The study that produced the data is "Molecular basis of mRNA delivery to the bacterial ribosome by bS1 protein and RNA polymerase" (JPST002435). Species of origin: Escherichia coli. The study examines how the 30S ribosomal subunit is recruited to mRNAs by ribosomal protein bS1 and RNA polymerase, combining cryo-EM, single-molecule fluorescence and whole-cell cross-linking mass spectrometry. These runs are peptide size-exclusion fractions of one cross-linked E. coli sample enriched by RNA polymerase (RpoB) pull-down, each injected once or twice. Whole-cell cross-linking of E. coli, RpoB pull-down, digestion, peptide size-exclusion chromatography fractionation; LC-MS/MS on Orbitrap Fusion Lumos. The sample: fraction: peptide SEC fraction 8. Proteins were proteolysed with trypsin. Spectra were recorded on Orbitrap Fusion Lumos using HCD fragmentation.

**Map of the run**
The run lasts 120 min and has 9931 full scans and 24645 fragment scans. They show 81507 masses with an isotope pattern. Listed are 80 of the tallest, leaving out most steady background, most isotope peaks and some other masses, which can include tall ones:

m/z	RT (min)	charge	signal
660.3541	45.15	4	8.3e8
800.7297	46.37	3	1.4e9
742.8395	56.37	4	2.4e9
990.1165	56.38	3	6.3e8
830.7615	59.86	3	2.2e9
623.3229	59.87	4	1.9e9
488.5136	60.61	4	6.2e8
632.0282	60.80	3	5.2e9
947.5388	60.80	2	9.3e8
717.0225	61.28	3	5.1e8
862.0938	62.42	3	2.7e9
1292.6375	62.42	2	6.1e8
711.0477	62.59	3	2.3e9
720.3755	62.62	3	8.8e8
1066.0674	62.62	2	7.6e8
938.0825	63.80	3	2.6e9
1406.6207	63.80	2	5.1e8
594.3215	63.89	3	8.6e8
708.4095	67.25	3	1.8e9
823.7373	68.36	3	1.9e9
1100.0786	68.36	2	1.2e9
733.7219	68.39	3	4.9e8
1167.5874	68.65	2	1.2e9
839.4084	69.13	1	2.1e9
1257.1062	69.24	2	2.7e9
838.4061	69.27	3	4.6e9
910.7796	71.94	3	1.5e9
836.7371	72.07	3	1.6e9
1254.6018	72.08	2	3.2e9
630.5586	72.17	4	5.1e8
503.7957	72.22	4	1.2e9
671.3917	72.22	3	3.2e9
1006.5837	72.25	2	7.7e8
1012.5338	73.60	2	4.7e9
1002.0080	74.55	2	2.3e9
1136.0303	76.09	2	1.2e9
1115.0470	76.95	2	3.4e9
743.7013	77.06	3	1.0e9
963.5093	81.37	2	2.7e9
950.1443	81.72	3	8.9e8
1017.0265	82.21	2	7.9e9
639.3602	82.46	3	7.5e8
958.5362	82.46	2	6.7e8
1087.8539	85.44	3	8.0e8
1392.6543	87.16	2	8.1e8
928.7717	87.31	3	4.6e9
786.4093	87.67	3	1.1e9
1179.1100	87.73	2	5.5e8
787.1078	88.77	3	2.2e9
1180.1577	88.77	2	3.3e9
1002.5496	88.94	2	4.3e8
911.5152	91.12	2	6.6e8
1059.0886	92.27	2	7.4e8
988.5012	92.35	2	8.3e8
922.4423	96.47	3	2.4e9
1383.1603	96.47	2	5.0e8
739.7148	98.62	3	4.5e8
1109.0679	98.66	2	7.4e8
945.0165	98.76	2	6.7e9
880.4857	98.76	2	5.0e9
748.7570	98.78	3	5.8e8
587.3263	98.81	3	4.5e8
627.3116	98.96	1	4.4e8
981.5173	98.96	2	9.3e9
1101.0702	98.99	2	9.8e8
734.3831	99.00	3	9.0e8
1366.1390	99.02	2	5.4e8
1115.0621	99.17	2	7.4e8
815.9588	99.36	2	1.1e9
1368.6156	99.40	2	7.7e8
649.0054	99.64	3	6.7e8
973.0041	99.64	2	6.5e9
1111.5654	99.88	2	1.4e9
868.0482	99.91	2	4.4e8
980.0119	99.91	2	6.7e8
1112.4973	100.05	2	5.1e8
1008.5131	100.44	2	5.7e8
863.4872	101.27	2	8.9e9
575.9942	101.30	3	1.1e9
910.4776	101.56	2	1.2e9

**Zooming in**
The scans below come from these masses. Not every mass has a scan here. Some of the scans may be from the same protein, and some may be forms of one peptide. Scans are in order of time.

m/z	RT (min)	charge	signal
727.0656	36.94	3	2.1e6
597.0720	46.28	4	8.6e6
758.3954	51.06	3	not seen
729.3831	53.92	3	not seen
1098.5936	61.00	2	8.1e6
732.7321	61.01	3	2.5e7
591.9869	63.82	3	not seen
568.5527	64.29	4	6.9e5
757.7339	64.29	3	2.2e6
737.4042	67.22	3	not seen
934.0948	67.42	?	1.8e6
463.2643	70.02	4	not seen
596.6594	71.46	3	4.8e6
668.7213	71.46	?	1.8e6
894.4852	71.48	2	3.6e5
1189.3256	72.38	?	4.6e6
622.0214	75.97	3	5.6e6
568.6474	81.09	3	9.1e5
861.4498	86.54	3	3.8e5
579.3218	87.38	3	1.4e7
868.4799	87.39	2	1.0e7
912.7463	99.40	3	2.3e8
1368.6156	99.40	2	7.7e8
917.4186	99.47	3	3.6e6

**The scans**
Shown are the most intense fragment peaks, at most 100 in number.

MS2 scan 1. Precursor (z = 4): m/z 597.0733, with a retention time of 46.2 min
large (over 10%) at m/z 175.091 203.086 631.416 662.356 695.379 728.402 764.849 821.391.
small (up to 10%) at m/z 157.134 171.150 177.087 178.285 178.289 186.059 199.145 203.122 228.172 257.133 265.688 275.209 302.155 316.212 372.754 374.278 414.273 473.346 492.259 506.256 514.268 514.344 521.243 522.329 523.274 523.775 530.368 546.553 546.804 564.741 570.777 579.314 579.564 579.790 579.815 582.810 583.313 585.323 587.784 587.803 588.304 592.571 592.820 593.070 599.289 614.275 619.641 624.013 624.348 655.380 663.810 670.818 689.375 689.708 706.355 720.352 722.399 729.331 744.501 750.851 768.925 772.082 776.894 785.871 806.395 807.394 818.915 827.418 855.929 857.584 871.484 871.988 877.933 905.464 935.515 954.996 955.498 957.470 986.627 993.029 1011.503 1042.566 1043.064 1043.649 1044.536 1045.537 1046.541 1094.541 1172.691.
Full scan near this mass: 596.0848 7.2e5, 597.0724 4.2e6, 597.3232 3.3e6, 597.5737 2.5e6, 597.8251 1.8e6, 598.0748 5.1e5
Interpreted peaks: y(2) (275.209), y(3) (374.278), y(4) (473.346), y(5) (530.368), y(5) 2+ (265.688), y(6) (631.416), y(6) 2+ (316.212), y(7) (744.501), y(7) 2+ (372.754), y(8) (857.584), y(9) (986.627), y(10) (1043.649), y(10) 2+ (522.329), y(11) (1172.691), y(12) 2+ (655.380), y(15) 2+ (871.484), y(16) 2+ (935.515), y(16) 3+ (624.013), y(17) 2+ (993.029), y(17) 3+ (662.356), y(18) 2+ (1042.566), y(18) 3+ (695.379), y(19) 3+ (728.402), y(19) 4+ (546.553), y(20) 3+ (772.082), y(20) 4+ (579.314), b(2) (203.086), b(3) (302.155), b(13) 2+ (764.849), b(14) 2+ (821.391), b(15) 2+ (877.933), a(2) (175.091), prec-H2O 4+ (592.571), prec-NH3 4+ (592.820), int VV-CO (171.150), int VV (199.145), int VK (228.172), y(19) 4+ iso1 (546.804), y(20) 4+ iso1 (579.564), y(20) 4+ iso2 (579.815), prec-NH3 4+ iso1 (593.070), y(16) 3+ iso1 (624.348), y(15) 2+ iso1 (871.988), y(18) 2+ iso1 (1043.064)
Best candidate: AMVVDQFREHEGEIITGVVKK (firm)

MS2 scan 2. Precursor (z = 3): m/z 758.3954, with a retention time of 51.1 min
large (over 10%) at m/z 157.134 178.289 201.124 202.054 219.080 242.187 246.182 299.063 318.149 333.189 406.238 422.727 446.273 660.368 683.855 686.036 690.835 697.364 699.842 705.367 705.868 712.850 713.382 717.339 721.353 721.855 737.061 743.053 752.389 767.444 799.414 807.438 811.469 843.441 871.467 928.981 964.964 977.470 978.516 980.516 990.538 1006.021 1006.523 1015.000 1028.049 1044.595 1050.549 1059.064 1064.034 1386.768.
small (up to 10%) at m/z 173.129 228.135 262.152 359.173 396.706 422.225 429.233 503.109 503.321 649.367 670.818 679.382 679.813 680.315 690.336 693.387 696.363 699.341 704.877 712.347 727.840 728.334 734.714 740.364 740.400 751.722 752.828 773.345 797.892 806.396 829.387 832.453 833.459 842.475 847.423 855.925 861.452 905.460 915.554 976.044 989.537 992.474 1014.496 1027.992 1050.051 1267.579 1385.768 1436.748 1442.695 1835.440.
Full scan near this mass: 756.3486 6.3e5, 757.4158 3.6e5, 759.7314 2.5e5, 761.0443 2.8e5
Interpreted peaks: y(2) (246.182), y(3) 2+ (173.129), y(5) (503.321), y(9) (915.554), y(10) (1044.595), y(14) 2+ (807.438), y(15) 2+ (871.467), y(16) 2+ (928.981), y(17) 2+ (978.516), y(18) 2+ (1028.049), y(19) 3+ (734.714), b(2) (219.080), b(3) (318.149), b(11) 2+ (679.813), b(14) 2+ (829.387), b(17) 2+ (964.964), b(18) 2+ (1014.496), b(19) 2+ (1064.034), prec-CH4SO 3+ (737.061), prec-H2O 3+ (752.389), b(11) 2+ iso1 (680.315)
Best candidate: AM(ox)VVDQFREHEGEIITGVVK (firm)

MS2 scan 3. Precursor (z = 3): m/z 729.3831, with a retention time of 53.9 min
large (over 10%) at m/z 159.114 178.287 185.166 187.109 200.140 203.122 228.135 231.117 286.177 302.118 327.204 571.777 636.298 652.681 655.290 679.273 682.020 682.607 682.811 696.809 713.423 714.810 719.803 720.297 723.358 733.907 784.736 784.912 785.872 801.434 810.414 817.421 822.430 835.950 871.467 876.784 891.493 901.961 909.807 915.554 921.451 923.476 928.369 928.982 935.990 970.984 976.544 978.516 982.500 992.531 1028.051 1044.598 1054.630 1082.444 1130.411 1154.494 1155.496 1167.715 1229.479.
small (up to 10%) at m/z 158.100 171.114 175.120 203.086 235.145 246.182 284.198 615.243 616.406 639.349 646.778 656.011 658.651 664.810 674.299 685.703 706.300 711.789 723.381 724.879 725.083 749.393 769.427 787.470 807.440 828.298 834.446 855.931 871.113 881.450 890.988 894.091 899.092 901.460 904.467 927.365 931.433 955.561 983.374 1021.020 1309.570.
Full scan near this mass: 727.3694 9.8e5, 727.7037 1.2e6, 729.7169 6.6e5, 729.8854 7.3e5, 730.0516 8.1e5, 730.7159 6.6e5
Relative to scan 2, the neutral mass is about 87.04 Da lighter. The peaks in common include scan 2's y(2), y(9), y(10), y(14) 2+, y(15) 2+, y(16) 2+, y(17) 2+ and y(18) 2+. Moved by the same mass, divided by the ion's charge: scan 2's b(3) to 231.117 (b(2) here), b(11) 2+ to 636.298 (b(10) 2+ here), b(14) 2+ to 785.872 (b(13) 2+ here), b(17) 2+ to 921.451 (b(16) 2+ here), b(18) 2+ to 970.984 (b(17) 2+ here).
Interpreted peaks: y(2) (246.182), y(6) (616.406), y(9) (915.554), y(10) (1044.598), y(13) 2+ (733.907), y(14) 2+ (807.440), y(15) 2+ (871.467), y(16) 2+ (928.982), y(17) 2+ (978.516), y(17) 3+ (652.681), y(18) 2+ (1028.051), y(18) 3+ (685.703), b(2) (231.117), b(9) 2+ (571.777), b(10) 2+ (636.298), b(11) 2+ (664.810), b(13) 2+ (785.872), b(16) 2+ (921.451), b(17) 2+ (970.984), a(2) (203.122), prec-H2O 3+ (723.381)
Best candidate: MVVDQFREHEGEIITGVVK (firm)

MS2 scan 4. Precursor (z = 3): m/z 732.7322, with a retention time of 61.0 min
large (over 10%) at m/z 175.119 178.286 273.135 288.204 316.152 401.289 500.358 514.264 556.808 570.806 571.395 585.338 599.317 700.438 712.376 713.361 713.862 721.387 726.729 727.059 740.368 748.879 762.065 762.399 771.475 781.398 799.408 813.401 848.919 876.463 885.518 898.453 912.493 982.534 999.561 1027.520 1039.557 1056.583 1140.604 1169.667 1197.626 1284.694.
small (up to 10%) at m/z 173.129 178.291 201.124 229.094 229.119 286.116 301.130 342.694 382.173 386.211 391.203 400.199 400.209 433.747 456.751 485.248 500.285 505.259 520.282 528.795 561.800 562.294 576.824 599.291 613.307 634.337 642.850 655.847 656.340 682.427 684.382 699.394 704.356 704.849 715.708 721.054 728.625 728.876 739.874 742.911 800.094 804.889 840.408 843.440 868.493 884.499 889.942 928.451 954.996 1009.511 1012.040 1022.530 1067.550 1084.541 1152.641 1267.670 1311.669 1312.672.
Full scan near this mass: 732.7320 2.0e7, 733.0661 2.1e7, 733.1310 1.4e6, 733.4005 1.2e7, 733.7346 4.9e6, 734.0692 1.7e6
Interpreted peaks: y(1) (175.119), y(2) (288.204), y(3) (401.289), y(4) (500.358), y(5) (571.395), y(6) (700.438), y(7) (771.475), y(8) (885.518), y(9) (999.561), y(9) 2+ (500.285), y(10) (1056.583), y(10) 2+ (528.795), y(11) (1169.667), y(11) 2+ (585.338), y(12) (1284.694), y(12) 2+ (642.850), y(13) 2+ (699.394), y(14) 2+ (742.911), b(4) (485.248), b(5) (599.291), b(6) (712.376), b(7) (799.408), b(7) 2+ (400.209), b(8) (912.493), b(8) 2+ (456.751), b(9) (1027.520), b(9) 2+ (514.264), b(10) (1140.604), b(10) 2+ (570.806), b(11) (1197.626), b(11) 2+ (599.317), b(12) (1311.669), b(12) 2+ (656.340), b(13) 2+ (713.361), b(14) 2+ (748.879), b(15) 2+ (813.401), b(16) 2+ (848.919), b(17) 2+ (898.453), b(18) 2+ (954.996), y(6)-H2O (682.427), y(8)-NH3 (868.493), y(9)-NH3 (982.534), y(10)-NH3 (1039.557), y(10)-NH3 2+ (520.282), y(11)-NH3 (1152.641), y(11)-NH3 2+ (576.824), y(12)-NH3 (1267.670), y(12)-NH3 2+ (634.337), b(7)-H2O (781.398), b(7)-H2O 2+ (391.203), b(9)-H2O (1009.511), b(9)-H2O 2+ (505.259), b(10)-H2O 2+ (561.800), b(10)-NH3 2+ (562.294), b(13)-H2O 2+ (704.356), b(13)-NH3 2+ (704.849), b(14)-H2O 2+ (739.874), b(14)-NH3 2+ (740.368), b(15)-NH3 2+ (804.889), b(16)-NH3 2+ (840.408), b(17)-NH3 2+ (889.942), a(6) (684.382), a(8) (884.499), prec-H2O 3+ (726.729), prec-NH3 3+ (727.059), int IS-CO (173.129), int IS (201.124), int NN (229.094), int LD (229.119), int GNN (286.116), int SLD (316.152), b(13) 2+ iso1 (713.862), b(12) iso1 (1312.672)
Best candidate: VNRDNISLDLGNNAEAVILR (firm)

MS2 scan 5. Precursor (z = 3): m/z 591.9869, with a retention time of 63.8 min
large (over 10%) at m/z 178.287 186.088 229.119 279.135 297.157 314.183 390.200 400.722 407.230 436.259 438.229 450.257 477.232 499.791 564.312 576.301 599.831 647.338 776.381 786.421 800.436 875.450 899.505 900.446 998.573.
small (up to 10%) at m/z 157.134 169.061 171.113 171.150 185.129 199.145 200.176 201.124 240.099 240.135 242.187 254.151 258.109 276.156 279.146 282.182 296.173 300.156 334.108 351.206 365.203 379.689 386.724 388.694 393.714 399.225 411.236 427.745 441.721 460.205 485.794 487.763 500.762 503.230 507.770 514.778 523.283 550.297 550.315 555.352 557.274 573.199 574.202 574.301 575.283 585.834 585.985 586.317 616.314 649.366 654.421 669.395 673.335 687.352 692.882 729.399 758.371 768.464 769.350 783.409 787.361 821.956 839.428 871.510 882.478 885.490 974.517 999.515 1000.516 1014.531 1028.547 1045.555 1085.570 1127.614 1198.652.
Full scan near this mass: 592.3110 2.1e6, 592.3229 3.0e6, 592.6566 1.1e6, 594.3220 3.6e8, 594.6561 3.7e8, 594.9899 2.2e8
Interpreted peaks: y(2) (276.156), y(3) (390.200), y(4) (477.232), y(5) (576.301), y(6) (647.338), y(7) (776.381), y(7) 2+ (388.694), y(8) (875.450), y(8) 2+ (438.229), y(9) (974.517), y(9) 2+ (487.763), y(10) (1045.555), y(10) 2+ (523.283), y(15) 2+ (821.956), b(4) (503.230), b(5) (616.314), b(6) (729.399), b(6) 2+ (365.203), b(7) (800.436), b(7) 2+ (400.722), b(8) (899.505), b(8) 2+ (450.257), b(9) (998.573), b(9) 2+ (499.791), b(10) (1127.614), b(10) 2+ (564.312), b(11) (1198.652), b(11) 2+ (599.831), b(12) 2+ (649.366), b(13) 2+ (692.882), y(4)-NH3 (460.205), y(7)-H2O (758.371), y(7)-H2O 2+ (379.689), b(7)-NH3 (783.409), b(8)-NH3 (882.478), a(8) (871.510), prec-H2O 3+ (585.985), prec-NH3 3+ (586.317), int LA-CO (157.134), int AV (171.113), int VV-CO (171.150), int LA (185.129), int VV (199.145), int VE-CO (201.124), int VE (229.119), int VEA (300.156), int AVVE (399.225)
Best candidate: MNKEILAVVEAVSNEK (firm)

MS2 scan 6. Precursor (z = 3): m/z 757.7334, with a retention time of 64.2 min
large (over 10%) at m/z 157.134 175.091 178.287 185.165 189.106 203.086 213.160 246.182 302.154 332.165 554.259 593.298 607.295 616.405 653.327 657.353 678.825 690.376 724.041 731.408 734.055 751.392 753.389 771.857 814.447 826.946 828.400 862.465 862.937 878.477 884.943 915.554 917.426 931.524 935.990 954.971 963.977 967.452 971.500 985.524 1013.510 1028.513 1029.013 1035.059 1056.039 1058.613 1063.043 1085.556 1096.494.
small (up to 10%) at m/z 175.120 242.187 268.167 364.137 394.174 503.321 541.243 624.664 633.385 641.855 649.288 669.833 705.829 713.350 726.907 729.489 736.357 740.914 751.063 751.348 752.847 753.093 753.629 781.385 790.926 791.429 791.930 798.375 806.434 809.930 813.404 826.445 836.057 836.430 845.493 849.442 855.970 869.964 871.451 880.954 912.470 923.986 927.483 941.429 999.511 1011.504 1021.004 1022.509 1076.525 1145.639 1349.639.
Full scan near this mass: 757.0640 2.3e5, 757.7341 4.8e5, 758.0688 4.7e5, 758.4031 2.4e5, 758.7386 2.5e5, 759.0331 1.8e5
Against scan 2, the neutral mass is about 1.99 Da lighter. The peaks in common include that scan's y(2), y(5) and y(9). Moved by the same mass, divided by the ion's charge: scan 2's b(11) 2+ to 678.825, b(14) 2+ to 828.400, b(17) 2+ to 963.977, b(18) 2+ to 1013.510, b(19) 2+ to 1063.043.
Interpreted peaks: y(2) (246.182), y(5) (503.321), y(6) (616.405), y(7) (729.489), y(9) (915.554), y(10) (1058.613), y(13) 2+ (740.914), y(14) 2+ (814.447), y(15) 2+ (878.477), y(16) 2+ (935.990), y(17) 2+ (985.524), y(17) 3+ (657.353), y(18) 2+ (1035.059), y(18) 3+ (690.376), y(19) 3+ (734.055), b(2) (203.086), b(3) (302.154), b(9) (1076.525), b(10) 2+ (607.295), b(11) 2+ (678.825), b(13) 2+ (771.857), b(14) 2+ (828.400), b(15) 2+ (884.943), b(17) 2+ (963.977), b(18) 2+ (1013.510), b(19) 2+ (1063.043), y(15)-NH3 2+ (869.964), y(16)-NH3 2+ (927.483), b(17)-H2O 2+ (954.971), a(2) (175.091)
Best candidate: AMVVDQFREHE(me)GEIITGVVK (good)

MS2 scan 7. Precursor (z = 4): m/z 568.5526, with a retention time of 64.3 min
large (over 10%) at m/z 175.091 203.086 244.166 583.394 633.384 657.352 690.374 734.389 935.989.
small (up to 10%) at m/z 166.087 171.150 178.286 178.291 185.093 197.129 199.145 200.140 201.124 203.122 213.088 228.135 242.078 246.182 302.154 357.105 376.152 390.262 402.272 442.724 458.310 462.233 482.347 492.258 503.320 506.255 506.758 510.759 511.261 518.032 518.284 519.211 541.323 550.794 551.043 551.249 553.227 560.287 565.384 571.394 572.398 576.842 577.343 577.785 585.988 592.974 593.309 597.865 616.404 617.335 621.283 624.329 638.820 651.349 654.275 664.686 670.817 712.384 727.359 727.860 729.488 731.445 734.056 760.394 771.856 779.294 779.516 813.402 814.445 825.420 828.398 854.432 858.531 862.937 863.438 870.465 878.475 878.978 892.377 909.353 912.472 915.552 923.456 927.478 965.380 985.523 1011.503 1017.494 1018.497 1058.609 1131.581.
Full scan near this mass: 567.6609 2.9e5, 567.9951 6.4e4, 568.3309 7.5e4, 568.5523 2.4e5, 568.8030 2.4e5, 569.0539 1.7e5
The same neutral mass as scan 6, at another charge and at about the same time. Shared peaks include scan 6's y(10), y(14) 2+, y(15) 2+, y(16) 2+, y(17) 2+, y(17) 3+, y(18) 3+ and y(19) 3+.
Interpreted peaks: y(2) (246.182), y(4) (402.272), y(5) (503.320), y(6) (616.404), y(7) (729.488), y(8) (858.531), y(9) (915.552), y(10) (1058.609), y(14) 2+ (814.445), y(15) 2+ (878.475), y(15) 3+ (585.988), y(16) 2+ (935.989), y(16) 3+ (624.329), y(17) 2+ (985.523), y(17) 3+ (657.352), y(18) 3+ (690.374), y(18) 4+ (518.032), y(19) 3+ (734.056), y(19) 4+ (550.794), b(2) (203.086), b(3) (302.154), b(13) 2+ (771.856), b(14) 2+ (828.398), y(16)-NH3 2+ (927.478), a(2) (175.091), int VV-CO (171.150), int VV (199.145), y(18) 4+ iso1 (518.284), y(19) 4+ iso1 (551.043), y(19) 3+ iso1 (734.389), y(15) 2+ iso1 (878.978)
Best candidate: AMVVDQFREHE(me)GEIITGVVK (fair); AMVVDQFRE(me)HEGEIITGVVK (speculative); AMVVDQFR(me)EHEGEIITGVVK (speculative)
Same sequence; the site is what is uncertain.

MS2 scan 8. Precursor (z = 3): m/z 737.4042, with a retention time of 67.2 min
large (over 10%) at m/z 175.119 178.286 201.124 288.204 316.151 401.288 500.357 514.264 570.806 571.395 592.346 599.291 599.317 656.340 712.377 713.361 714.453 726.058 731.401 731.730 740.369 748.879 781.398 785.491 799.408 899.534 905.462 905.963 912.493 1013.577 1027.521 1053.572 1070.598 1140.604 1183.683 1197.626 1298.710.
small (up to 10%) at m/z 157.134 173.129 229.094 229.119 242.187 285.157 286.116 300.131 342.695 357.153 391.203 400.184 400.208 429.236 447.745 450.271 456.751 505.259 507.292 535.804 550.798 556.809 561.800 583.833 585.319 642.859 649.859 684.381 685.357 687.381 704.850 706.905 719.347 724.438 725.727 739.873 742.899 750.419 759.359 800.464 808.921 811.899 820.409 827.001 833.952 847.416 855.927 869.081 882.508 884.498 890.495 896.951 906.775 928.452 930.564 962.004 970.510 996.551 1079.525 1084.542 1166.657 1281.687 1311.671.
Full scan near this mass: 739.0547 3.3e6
Against scan 4, this peptide measures about 14.02 Da heavier. Recurring here: that scan's b(12) 2+, b(13) 2+, b(14) 2+, y(1), y(2), y(3), y(4) and y(5). Shifted by that mass, divided by the ion's charge: that scan's b(15) 2+ to 820.409, b(16) 2+ to 855.927, b(17) 2+ to 905.462, b(18) 2+ to 962.004, y(6) to 714.453.
Interpreted peaks: y(1) (175.119), y(2) (288.204), y(3) (401.288), y(4) (500.357), y(5) (571.395), y(6) (714.453), y(7) (785.491), y(8) (899.534), y(8) 2+ (450.271), y(9) (1013.577), y(9) 2+ (507.292), y(10) (1070.598), y(10) 2+ (535.804), y(11) (1183.683), y(11) 2+ (592.346), y(12) (1298.710), y(12) 2+ (649.859), b(5) (599.291), b(6) (712.377), b(7) (799.408), b(7) 2+ (400.208), b(8) (912.493), b(8) 2+ (456.751), b(9) (1027.521), b(9) 2+ (514.264), b(10) (1140.604), b(10) 2+ (570.806), b(11) (1197.626), b(11) 2+ (599.317), b(12) (1311.671), b(12) 2+ (656.340), b(13) 2+ (713.361), b(14) 2+ (748.879), b(15) 2+ (820.409), b(16) 2+ (855.927), b(17) 2+ (905.462), b(18) 2+ (962.004), y(8)-NH3 (882.508), y(9)-NH3 (996.551), y(10)-NH3 (1053.572), y(11)-NH3 (1166.657), y(11)-NH3 2+ (583.833), y(12)-NH3 (1281.687), b(7)-H2O (781.398), b(7)-H2O 2+ (391.203), b(8)-H2O 2+ (447.745), b(9)-H2O 2+ (505.259), b(10)-H2O 2+ (561.800), b(13)-NH3 2+ (704.850), b(14)-H2O 2+ (739.873), b(14)-NH3 2+ (740.369), b(15)-NH3 2+ (811.899), b(16)-NH3 2+ (847.416), b(17)-NH3 2+ (896.951), a(6) (684.381), a(8) (884.498), prec-H2O 3+ (731.401), prec-NH3 3+ (731.730), int IS-CO (173.129), int IS (201.124), int NN (229.094), int LD (229.119), int LGN (285.157), int GNN (286.116), int NNA (300.131), int SLD (316.151), int GNNA (357.153), int DLGN (400.184), int ISLD (429.236), b(17) 2+ iso1 (905.963)
Best candidate: VNRDNISLDLGNNAE(me)AVILR (good)

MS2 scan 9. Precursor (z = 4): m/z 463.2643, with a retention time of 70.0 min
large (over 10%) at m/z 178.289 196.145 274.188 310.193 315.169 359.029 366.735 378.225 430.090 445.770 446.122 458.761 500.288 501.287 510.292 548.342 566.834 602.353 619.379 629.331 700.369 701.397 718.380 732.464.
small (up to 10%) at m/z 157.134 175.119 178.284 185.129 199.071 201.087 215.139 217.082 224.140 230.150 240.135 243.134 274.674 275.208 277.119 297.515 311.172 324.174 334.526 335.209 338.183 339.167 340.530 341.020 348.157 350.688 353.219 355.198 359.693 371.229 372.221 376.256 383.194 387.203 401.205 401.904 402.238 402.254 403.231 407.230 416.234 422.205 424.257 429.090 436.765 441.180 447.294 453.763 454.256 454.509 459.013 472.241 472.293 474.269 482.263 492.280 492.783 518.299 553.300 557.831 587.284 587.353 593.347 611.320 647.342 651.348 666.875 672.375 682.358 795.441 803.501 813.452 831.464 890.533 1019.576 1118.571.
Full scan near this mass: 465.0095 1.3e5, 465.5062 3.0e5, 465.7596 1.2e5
Interpreted peaks: y(2) (275.208), y(3) (376.256), y(4) (447.294), y(5) (548.342), y(5) 2+ (274.674), y(6) (619.379), y(6) 2+ (310.193), y(7) (732.464), y(7) 2+ (366.735), y(8) (803.501), y(8) 2+ (402.254), y(9) (890.533), y(9) 2+ (445.770), y(9) 3+ (297.515), y(10) (1019.576), y(10) 2+ (510.292), y(10) 3+ (340.530), y(11) 2+ (566.834), y(11) 3+ (378.225), y(12) 2+ (602.353), y(12) 3+ (401.904), y(13) 2+ (666.875), b(3) (371.229), b(4) (518.299), b(5) (647.342), b(5) 2+ (324.174), b(6) (718.380), b(6) 2+ (359.693), b(7) (831.464), b(7) 2+ (416.234), b(10) (1118.571), y(9)-H2O 2+ (436.765), y(10)-H2O 2+ (501.287), y(11)-H2O 2+ (557.831), y(12)-H2O 2+ (593.347), b(2)-H2O (240.135), b(3)-H2O (353.219), b(4)-H2O (500.288), b(5)-H2O (629.331), b(5)-H2O 2+ (315.169), b(6)-H2O (700.369), b(6)-H2O 2+ (350.688), b(7)-H2O (813.452), b(7)-H2O 2+ (407.230), b(8)-NH3 2+ (472.241), a(2) (230.150), prec-H2O 4+ (458.761), int AL-CO (157.134), int AL (185.129), int ES-H2O (199.071), int EA (201.087), int LE-CO (215.139), int ES (217.082), int LE (243.134), int FE (277.119), int FEA (348.157), int ALES (401.205), int TATK (402.238), prec-H2O 4+ iso1 (459.013)
Best candidate: EKIFEALESALATATKK (firm)

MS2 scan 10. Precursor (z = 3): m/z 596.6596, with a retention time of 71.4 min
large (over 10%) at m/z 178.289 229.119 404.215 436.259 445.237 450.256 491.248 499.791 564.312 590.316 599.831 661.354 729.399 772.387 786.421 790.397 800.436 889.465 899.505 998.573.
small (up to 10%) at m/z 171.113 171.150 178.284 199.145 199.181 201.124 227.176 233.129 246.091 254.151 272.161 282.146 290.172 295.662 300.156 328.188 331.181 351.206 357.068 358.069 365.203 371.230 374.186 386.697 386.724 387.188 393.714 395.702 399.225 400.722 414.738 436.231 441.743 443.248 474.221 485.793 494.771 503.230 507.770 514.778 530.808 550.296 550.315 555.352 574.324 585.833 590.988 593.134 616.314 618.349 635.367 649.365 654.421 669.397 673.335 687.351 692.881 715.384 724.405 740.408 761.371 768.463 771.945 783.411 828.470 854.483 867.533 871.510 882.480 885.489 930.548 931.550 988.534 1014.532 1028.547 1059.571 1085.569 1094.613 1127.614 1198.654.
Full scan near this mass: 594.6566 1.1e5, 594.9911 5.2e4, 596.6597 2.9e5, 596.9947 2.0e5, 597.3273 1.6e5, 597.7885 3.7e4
Relative to scan 5, this peptide measures about 14.02 Da heavier. Recurring here: that scan's b(9), b(9) 2+, b(10), b(10) 2+, b(11), b(11) 2+, b(12) 2+ and b(13) 2+. Shifted by that mass: scan 5's y(2) to 290.172, y(3) to 404.215, y(4) to 491.248, y(5) to 590.316, y(6) to 661.354.
Interpreted peaks: y(2) (290.172), y(3) (404.215), y(4) (491.248), y(5) (590.316), y(5) 2+ (295.662), y(6) (661.354), y(6) 2+ (331.181), y(7) (790.397), y(7) 2+ (395.702), y(8) (889.465), y(8) 2+ (445.237), y(9) (988.534), y(9) 2+ (494.771), y(10) (1059.571), y(14) 2+ (771.945), b(2) (246.091), b(3) (374.186), b(4) (503.230), b(5) (616.314), b(6) (729.399), b(6) 2+ (365.203), b(7) (800.436), b(7) 2+ (400.722), b(8) (899.505), b(8) 2+ (450.256), b(9) (998.573), b(9) 2+ (499.791), b(10) (1127.614), b(10) 2+ (564.312), b(11) (1198.654), b(11) 2+ (599.831), b(12) 2+ (649.365), b(13) 2+ (692.881), y(2)-H2O (272.161), y(3)-NH3 (387.188), y(4)-NH3 (474.221), y(7)-H2O (772.387), y(7)-H2O 2+ (386.697), y(8)-H2O 2+ (436.231), b(7)-NH3 (783.411), b(8)-NH3 (882.480), b(8)-NH3 2+ (441.743), a(8) (871.510), prec-NH3 3+ (590.988), int AV (171.113), int VV-CO (171.150), int VV (199.145), int IL-CO (199.181), int VE-CO (201.124), int IL (227.176), int VE (229.119), int VEA-H2O (282.146), int VEA (300.156), int VVE (328.188), int KEI (371.230), int AVVE (399.225)
Best candidate: MNKEILAVVEAVSNE(me)K (good)

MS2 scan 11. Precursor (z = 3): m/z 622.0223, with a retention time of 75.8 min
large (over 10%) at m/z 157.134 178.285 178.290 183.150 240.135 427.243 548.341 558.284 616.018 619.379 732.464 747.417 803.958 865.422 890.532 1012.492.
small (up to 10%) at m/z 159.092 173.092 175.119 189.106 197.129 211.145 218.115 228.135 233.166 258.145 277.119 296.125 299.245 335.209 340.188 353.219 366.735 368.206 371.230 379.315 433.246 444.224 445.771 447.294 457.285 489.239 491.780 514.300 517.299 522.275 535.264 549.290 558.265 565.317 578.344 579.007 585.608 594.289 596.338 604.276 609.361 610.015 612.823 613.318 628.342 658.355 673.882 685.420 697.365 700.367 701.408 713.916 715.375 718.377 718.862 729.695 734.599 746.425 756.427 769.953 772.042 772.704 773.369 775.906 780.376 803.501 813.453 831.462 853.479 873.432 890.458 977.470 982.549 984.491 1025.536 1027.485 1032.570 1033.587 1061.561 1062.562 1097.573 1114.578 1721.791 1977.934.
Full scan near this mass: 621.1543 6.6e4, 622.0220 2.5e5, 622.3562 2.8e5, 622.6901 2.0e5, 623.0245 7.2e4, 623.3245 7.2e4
Relative to scan 9, the neutral mass is about 14.02 Da heavier. Recurring here: that scan's y(4), y(5), y(6), y(7), y(7) 2+, y(8), y(9) and y(9) 2+. Shifted by that mass, divided by the ion's charge: that scan's y(10) to 1033.587, y(10) 2+ to 517.299, y(12) 2+ to 609.361, y(13) 2+ to 673.882.
Interpreted peaks: y(4) (447.294), y(5) (548.341), y(6) (619.379), y(7) (732.464), y(7) 2+ (366.735), y(8) (803.501), y(9) (890.532), y(9) 2+ (445.771), y(10) (1033.587), y(10) 2+ (517.299), y(12) 2+ (609.361), y(13) 2+ (673.882), y(14) 2+ (747.417), y(15) 2+ (803.958), y(16) 3+ (579.007), b(2) (258.145), b(3) (371.230), b(6) (718.377), b(7) (831.462), b(9) (1061.561), b(2)-H2O (240.135), b(3)-H2O (353.219), b(6)-H2O (700.367), b(7)-H2O (813.453), b(9)-H2O 2+ (522.275), b(10)-H2O (1114.578), b(10)-NH3 2+ (558.284), prec-H2O 3+ (616.018), int AT (173.092), int FE (277.119), b(9) iso1 (1062.562)
Best candidate: EKIFEALE(me)SALATATKK (good)

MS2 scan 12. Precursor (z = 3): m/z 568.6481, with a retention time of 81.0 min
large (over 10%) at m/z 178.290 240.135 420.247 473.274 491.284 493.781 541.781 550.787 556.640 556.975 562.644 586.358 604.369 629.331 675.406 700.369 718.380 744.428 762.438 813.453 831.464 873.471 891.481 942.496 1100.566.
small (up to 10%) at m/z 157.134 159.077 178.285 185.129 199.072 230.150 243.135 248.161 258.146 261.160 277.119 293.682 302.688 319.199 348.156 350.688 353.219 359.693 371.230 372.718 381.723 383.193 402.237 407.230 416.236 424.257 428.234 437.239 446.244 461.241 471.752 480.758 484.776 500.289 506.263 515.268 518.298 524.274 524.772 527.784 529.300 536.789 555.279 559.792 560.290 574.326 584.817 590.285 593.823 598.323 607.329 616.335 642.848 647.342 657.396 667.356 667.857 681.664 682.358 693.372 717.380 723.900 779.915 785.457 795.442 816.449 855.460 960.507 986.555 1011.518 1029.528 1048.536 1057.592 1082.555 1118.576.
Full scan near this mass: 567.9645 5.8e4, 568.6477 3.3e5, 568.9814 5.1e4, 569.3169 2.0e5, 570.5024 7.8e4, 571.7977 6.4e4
Relative to scan 9, the neutral mass is about 146.11 Da lighter. Recurring here: scan 9's b(3), b(4), b(5), b(6), b(6) 2+, b(7) and b(7) 2+. Shifted by that mass, divided by the ion's charge: that scan's y(9) to 744.428 (y(8) here), y(9) 2+ to 372.718 (y(8) 2+ here), y(10) to 873.471 (y(9) here), y(10) 2+ to 437.239 (y(9) 2+ here), y(11) 2+ to 493.781 (y(10) 2+ here).
Interpreted peaks: y(2) (248.161), y(3) (319.199), y(4) (420.247), y(5) (491.284), y(6) (604.369), y(6) 2+ (302.688), y(7) (675.406), y(8) (744.428), y(8) 2+ (372.718), y(9) (873.471), y(9) 2+ (437.239), y(10) (986.555), y(10) 2+ (493.781), y(11) (1057.592), y(11) 2+ (529.300), y(12) 2+ (593.823), y(13) 2+ (667.356), y(14) 2+ (723.900), b(2) (258.146), b(3) (371.230), b(4) (518.298), b(5) (647.342), b(6) (718.380), b(6) 2+ (359.693), b(7) (831.464), b(7) 2+ (416.236), b(8) (960.507), b(8) 2+ (480.758), b(9) (1029.528), b(9) 2+ (515.268), b(10) (1100.566), b(10) 2+ (550.787), b(11) 2+ (607.329), b(12) 2+ (642.848), b(13) 2+ (693.372), y(4)-H2O (402.237), y(5)-H2O (473.274), y(6)-H2O (586.358), y(6)-H2O 2+ (293.682), y(7)-H2O (657.396), y(9)-H2O (855.460), y(9)-H2O 2+ (428.234), y(10)-H2O 2+ (484.776), y(12)-H2O 2+ (584.817), b(2)-H2O (240.135), b(3)-H2O (353.219), b(4)-H2O (500.289), b(5)-H2O (629.331), b(6)-H2O (700.369), b(6)-H2O 2+ (350.688), b(7)-H2O (813.453), b(7)-H2O 2+ (407.230), b(8)-H2O (942.496), b(8)-H2O 2+ (471.752), b(9)-H2O (1011.518), b(9)-H2O 2+ (506.263), b(10)-H2O (1082.555), b(10)-H2O 2+ (541.781), b(11)-H2O 2+ (598.323), a(2) (230.150), prec-H2O 3+ (562.644), int AL-CO (157.134), int AL (185.129), int ES(-h2o) (199.072), int LE (243.135), int IF (261.160), int FE (277.119), int FEA (348.156), int ALES(-h2o) (383.193), int IFEA (461.241), y(13) 2+ iso1 (667.857)
Best candidate: EKIFEALES(-h2o)ALATATK (tentative); EKIFEALE(-h2o)SALATATK (speculative)
Same sequence; the site is what is uncertain.

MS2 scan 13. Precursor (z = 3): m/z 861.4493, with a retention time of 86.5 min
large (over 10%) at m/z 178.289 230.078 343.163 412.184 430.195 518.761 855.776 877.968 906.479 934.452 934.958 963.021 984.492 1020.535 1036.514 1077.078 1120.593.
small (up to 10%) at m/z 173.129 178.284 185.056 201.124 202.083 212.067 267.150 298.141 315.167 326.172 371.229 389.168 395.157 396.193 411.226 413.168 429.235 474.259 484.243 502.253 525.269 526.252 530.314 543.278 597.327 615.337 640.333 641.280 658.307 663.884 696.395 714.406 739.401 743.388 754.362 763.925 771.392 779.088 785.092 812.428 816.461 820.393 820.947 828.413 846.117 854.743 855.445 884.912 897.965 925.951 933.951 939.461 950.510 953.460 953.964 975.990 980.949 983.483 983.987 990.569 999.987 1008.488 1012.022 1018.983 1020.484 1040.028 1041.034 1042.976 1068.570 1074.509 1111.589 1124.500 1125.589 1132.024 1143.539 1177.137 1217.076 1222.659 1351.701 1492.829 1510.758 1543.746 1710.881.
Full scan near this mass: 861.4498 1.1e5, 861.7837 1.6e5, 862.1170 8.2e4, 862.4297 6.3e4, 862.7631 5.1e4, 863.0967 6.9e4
Interpreted peaks: y(4) (530.314), y(11) 2+ (663.884), y(13) 2+ (763.925), y(14) 2+ (820.947), y(15) 2+ (877.968), y(16) 2+ (906.479), y(17) 2+ (963.021), y(18) 2+ (1020.535), y(19) 2+ (1077.078), y(20) 2+ (1120.593), y(21) 2+ (1177.137), y(21) 3+ (785.092), b(2) (230.078), b(3) (343.163), b(4) (430.195), b(5) (543.278), b(6) (658.307), b(7) (771.392), b(8) (828.413), y(14)-NH3 2+ (812.428), y(16)-NH3 2+ (897.965), y(18)-NH3 2+ (1012.022), y(19)-NH3 2+ (1068.570), y(20)-H2O 2+ (1111.589), b(2)-H2O (212.067), b(4)-H2O (412.184), b(4)-NH3 (413.168), b(5)-H2O (525.269), b(5)-NH3 (526.252), b(6)-NH3 (641.280), b(7)-NH3 (754.362), a(2) (202.083), a(3) (315.167), prec-H2O 3+ (855.445), prec-NH3 3+ (855.776), int IS-CO (173.129), int IS (201.124), int ISLD (429.235)
Best candidate: DNISLDLGNNAEAVILREDMLPR(me) (tentative); DNISLDLGNNAEAVILRE(me)DMLPR (speculative); DNISLDLGNNAEAVILR(me)EDMLPR (speculative); DNISLDLGNNAEAVILRED(me)MLPR (speculative)
Same sequence; the site is what is uncertain.

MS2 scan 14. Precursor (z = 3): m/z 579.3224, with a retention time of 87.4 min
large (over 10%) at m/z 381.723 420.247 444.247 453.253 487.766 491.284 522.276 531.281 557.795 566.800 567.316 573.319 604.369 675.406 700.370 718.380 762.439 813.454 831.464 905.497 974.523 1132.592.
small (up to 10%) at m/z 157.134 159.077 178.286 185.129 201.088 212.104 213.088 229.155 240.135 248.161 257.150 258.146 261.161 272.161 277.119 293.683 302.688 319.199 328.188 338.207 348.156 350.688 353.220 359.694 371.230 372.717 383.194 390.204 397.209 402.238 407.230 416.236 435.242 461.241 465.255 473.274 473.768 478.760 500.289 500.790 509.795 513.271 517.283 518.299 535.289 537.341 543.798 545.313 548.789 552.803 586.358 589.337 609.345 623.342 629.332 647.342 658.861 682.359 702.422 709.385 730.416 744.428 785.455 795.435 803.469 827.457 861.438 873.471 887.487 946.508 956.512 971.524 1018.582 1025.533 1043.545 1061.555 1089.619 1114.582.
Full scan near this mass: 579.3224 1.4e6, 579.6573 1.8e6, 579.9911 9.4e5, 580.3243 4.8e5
Compared with scan 11, the neutral mass is about 128.10 Da lighter. The peaks in common include that scan's b(2), b(3), b(6), b(7) and b(9). Shifted by that mass, divided by the ion's charge: scan 11's y(4) to 319.199 (y(3) here), y(5) to 420.247 (y(4) here), y(6) to 491.284 (y(5) here), y(7) to 604.369 (y(6) here), y(7) 2+ to 302.688 (y(6) 2+ here).
Interpreted peaks: y(2) (248.161), y(3) (319.199), y(4) (420.247), y(5) (491.284), y(6) (604.369), y(6) 2+ (302.688), y(7) (675.406), y(7) 2+ (338.207), y(8) (762.439), y(8) 2+ (381.723), y(9) (905.497), y(9) 2+ (453.253), y(10) (1018.582), y(10) 2+ (509.795), y(11) (1089.619), y(11) 2+ (545.313), b(2) (258.146), b(3) (371.230), b(4) (518.299), b(5) (647.342), b(6) (718.380), b(6) 2+ (359.694), b(7) (831.464), b(7) 2+ (416.236), b(8) (974.523), b(8) 2+ (487.766), b(9) (1061.555), b(9) 2+ (531.281), b(10) (1132.592), b(10) 2+ (566.800), b(11) 2+ (623.342), b(12) 2+ (658.861), b(13) 2+ (709.385), b(15) 2+ (795.435), y(4)-H2O (402.238), y(5)-H2O (473.274), y(6)-H2O (586.358), y(6)-H2O 2+ (293.683), y(8)-H2O (744.428), y(8)-H2O 2+ (372.717), y(9)-H2O (887.487), y(9)-H2O 2+ (444.247), y(10)-H2O 2+ (500.790), b(2)-H2O (240.135), b(3)-H2O (353.220), b(4)-H2O (500.289), b(5)-H2O (629.332), b(6)-H2O (700.370), b(6)-H2O 2+ (350.688), b(7)-H2O (813.454), b(7)-H2O 2+ (407.230), b(8)-H2O (956.512), b(8)-H2O 2+ (478.760), b(9)-H2O (1043.545), b(9)-H2O 2+ (522.276), b(10)-H2O (1114.582), b(10)-H2O 2+ (557.795), a(7) (803.469), prec-H2O 3+ (573.319), int AL-CO (157.134), int SA (159.077), int AL (185.129), int EA (201.088), int LE(me)-CO (229.155), int LE(me) (257.150), int IF (261.161), int SAL (272.161), int FE (277.119), int ALE(me) (328.188), int FEA (348.156), int IFE (390.204), int IFEA (461.241)
Best candidate: EKIFEALE(me)SALATATK (good)

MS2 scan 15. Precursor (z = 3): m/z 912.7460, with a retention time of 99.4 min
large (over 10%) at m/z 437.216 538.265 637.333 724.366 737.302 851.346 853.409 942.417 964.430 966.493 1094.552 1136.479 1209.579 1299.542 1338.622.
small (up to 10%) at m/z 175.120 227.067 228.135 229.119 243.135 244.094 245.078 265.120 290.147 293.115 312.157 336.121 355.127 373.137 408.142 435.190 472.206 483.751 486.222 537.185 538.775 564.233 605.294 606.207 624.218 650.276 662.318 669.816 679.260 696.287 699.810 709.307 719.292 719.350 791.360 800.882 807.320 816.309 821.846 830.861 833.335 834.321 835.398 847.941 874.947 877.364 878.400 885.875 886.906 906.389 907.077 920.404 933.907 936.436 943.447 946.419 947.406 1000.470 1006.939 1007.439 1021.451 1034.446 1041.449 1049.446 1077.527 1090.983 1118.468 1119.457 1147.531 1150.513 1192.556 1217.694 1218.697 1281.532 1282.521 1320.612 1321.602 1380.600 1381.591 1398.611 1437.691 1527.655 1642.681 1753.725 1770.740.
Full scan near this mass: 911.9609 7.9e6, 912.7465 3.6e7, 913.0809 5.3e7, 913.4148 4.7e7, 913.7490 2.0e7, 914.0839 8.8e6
Interpreted peaks: y(1) (175.120), y(2) (290.147), y(3) (437.216), y(4) (538.265), y(5) (637.333), y(6) (724.366), y(7) (853.409), y(8) (966.493), y(8) 2+ (483.751), y(9) (1094.552), y(10) (1209.579), y(10) 2+ (605.294), y(11) (1338.622), y(11) 2+ (669.816), y(12) (1437.691), y(12) 2+ (719.350), y(13) 2+ (800.882), y(15) 2+ (886.906), y(16) 2+ (943.447), y(17) 2+ (1000.470), b(2) (293.115), b(3) (408.142), b(4) (537.185), b(5) (624.218), b(6) (737.302), b(7) (851.346), b(8) (964.430), b(9) (1021.451), b(10) (1136.479), b(11) (1299.542), b(12) (1398.611), b(13) (1527.655), b(14) (1642.681), b(15) (1770.740), y(7)-H2O (835.398), y(9)-NH3 (1077.527), y(9)-H2O 2+ (538.775), y(10)-NH3 (1192.556), y(11)-H2O (1320.612), y(11)-NH3 (1321.602), y(15)-NH3 2+ (878.400), b(5)-H2O (606.207), b(6)-H2O (719.292), b(7)-H2O (833.335), b(7)-NH3 (834.321), b(8)-H2O (946.419), b(8)-NH3 (947.406), b(10)-H2O (1118.468), b(10)-NH3 (1119.457), b(11)-H2O (1281.532), b(11)-NH3 (1282.521), b(12)-H2O (1380.600), b(12)-NH3 (1381.591), b(15)-NH3 (1753.725), a(2) (265.120), a(6) (709.307), a(8) (936.436), prec-NH3 3+ (907.077), int ED-H2O (227.067), int LN (228.135), int VE (229.119), int IE (243.135), int DQ (244.094), int ED (245.078), int GDY (336.121), int EDQ-H2O (355.127), int EDQ (373.137), int GDYV (435.190), int VEDQ (472.206), int EDQI (486.222)
Best candidate: YEDESLNLGDYVEDQIESVTFDR (firm)

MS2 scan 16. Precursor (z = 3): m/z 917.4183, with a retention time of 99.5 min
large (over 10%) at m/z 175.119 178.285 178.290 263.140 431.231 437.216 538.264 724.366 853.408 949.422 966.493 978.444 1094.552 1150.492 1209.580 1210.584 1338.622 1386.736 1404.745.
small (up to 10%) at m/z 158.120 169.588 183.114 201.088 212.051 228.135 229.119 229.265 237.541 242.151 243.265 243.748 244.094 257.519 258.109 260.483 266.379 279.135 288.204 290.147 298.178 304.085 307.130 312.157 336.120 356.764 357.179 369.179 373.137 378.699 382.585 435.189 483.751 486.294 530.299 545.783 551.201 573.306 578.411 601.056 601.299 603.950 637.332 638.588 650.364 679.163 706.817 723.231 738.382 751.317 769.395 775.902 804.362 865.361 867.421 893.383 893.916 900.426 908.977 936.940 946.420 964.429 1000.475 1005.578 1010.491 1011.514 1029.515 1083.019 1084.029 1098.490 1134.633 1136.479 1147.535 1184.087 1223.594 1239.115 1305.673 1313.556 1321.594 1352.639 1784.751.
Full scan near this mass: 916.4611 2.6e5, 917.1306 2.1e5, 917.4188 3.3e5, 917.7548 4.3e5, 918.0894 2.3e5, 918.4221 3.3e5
Compared with scan 15, the neutral mass is about 14.02 Da heavier. Shared peaks include scan 15's y(6), y(7), y(8), y(8) 2+, y(9), y(10), y(11) and y(17) 2+. Moved by the same mass: scan 15's b(2) to 307.130, b(4) to 551.201, b(6) to 751.317, b(7) to 865.361, b(8) to 978.444.
Interpreted peaks: y(1) (175.119), y(2) (290.147), y(3) (437.216), y(4) (538.264), y(5) (637.332), y(6) (724.366), y(7) (853.408), y(8) (966.493), y(8) 2+ (483.751), y(9) (1094.552), y(10) (1209.580), y(11) (1338.622), y(17) 2+ (1000.475), b(2) (307.130), b(4) (551.201), b(6) (751.317), b(7) (865.361), b(8) (978.444), b(10) (1150.492), b(11) (1313.556), b(15) (1784.751), y(11)-NH3 (1321.594), a(2) (279.135), int LN (228.135), int VE (229.119), int QI (242.151), int DQ (244.094), int YV (263.140), int GDY (336.120), int DQI (357.179), int EDQ (373.137), int GDYV (435.189), y(10) iso1 (1210.584)
Best candidate: YE(me)DESLNLGDYVEDQIESVTFDR (good)

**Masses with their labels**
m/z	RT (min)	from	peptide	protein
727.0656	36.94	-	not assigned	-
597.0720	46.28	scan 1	AMVVDQFREHEGEIITGVVKK	nusA
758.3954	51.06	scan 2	AM(ox)VVDQFREHEGEIITGVVK	nusA
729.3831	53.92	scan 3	MVVDQFREHEGEIITGVVK	nusA
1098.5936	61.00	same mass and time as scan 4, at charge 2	VNRDNISLDLGNNAEAVILR	nusA
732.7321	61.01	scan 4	VNRDNISLDLGNNAEAVILR	nusA
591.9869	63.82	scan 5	MNKEILAVVEAVSNEK	nusA
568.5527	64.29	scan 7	AMVVDQFREHE(me)GEIITGVVK (site uncertain)	nusA
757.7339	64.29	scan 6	AMVVDQFREHE(me)GEIITGVVK	nusA
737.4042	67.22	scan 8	VNRDNISLDLGNNAE(me)AVILR	nusA
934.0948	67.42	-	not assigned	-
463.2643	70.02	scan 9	EKIFEALESALATATKK	nusA
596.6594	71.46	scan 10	MNKEILAVVEAVSNE(me)K	nusA
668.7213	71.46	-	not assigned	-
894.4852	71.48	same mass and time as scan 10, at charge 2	MNKEILAVVEAVSNE(me)K	nusA
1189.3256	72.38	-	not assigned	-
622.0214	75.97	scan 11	EKIFEALE(me)SALATATKK	nusA
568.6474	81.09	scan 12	EKIFEALES(-h2o)ALATATK (site uncertain)	nusA
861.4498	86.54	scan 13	DNISLDLGNNAEAVILREDMLPR(me) (site uncertain)	nusA
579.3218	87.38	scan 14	EKIFEALE(me)SALATATK	nusA
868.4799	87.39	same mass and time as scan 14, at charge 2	EKIFEALE(me)SALATATK	nusA
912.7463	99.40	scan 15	YEDESLNLGDYVEDQIESVTFDR	nusA
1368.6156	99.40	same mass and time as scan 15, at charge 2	YEDESLNLGDYVEDQIESVTFDR	nusA
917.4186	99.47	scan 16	YE(me)DESLNLGDYVEDQIESVTFDR	nusA

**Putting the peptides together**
- Scans 1, 2, 3, 4, 5, 6, 7, 8, 9, 10, 11, 12, 13, 14, 15 and 16: 9 peptides of Transcription termination/antitermination protein NusA (nusA, P0AFF8). These scans cover residues 1-16, 21-37, 82-104 and 124-170 of its 495 residues.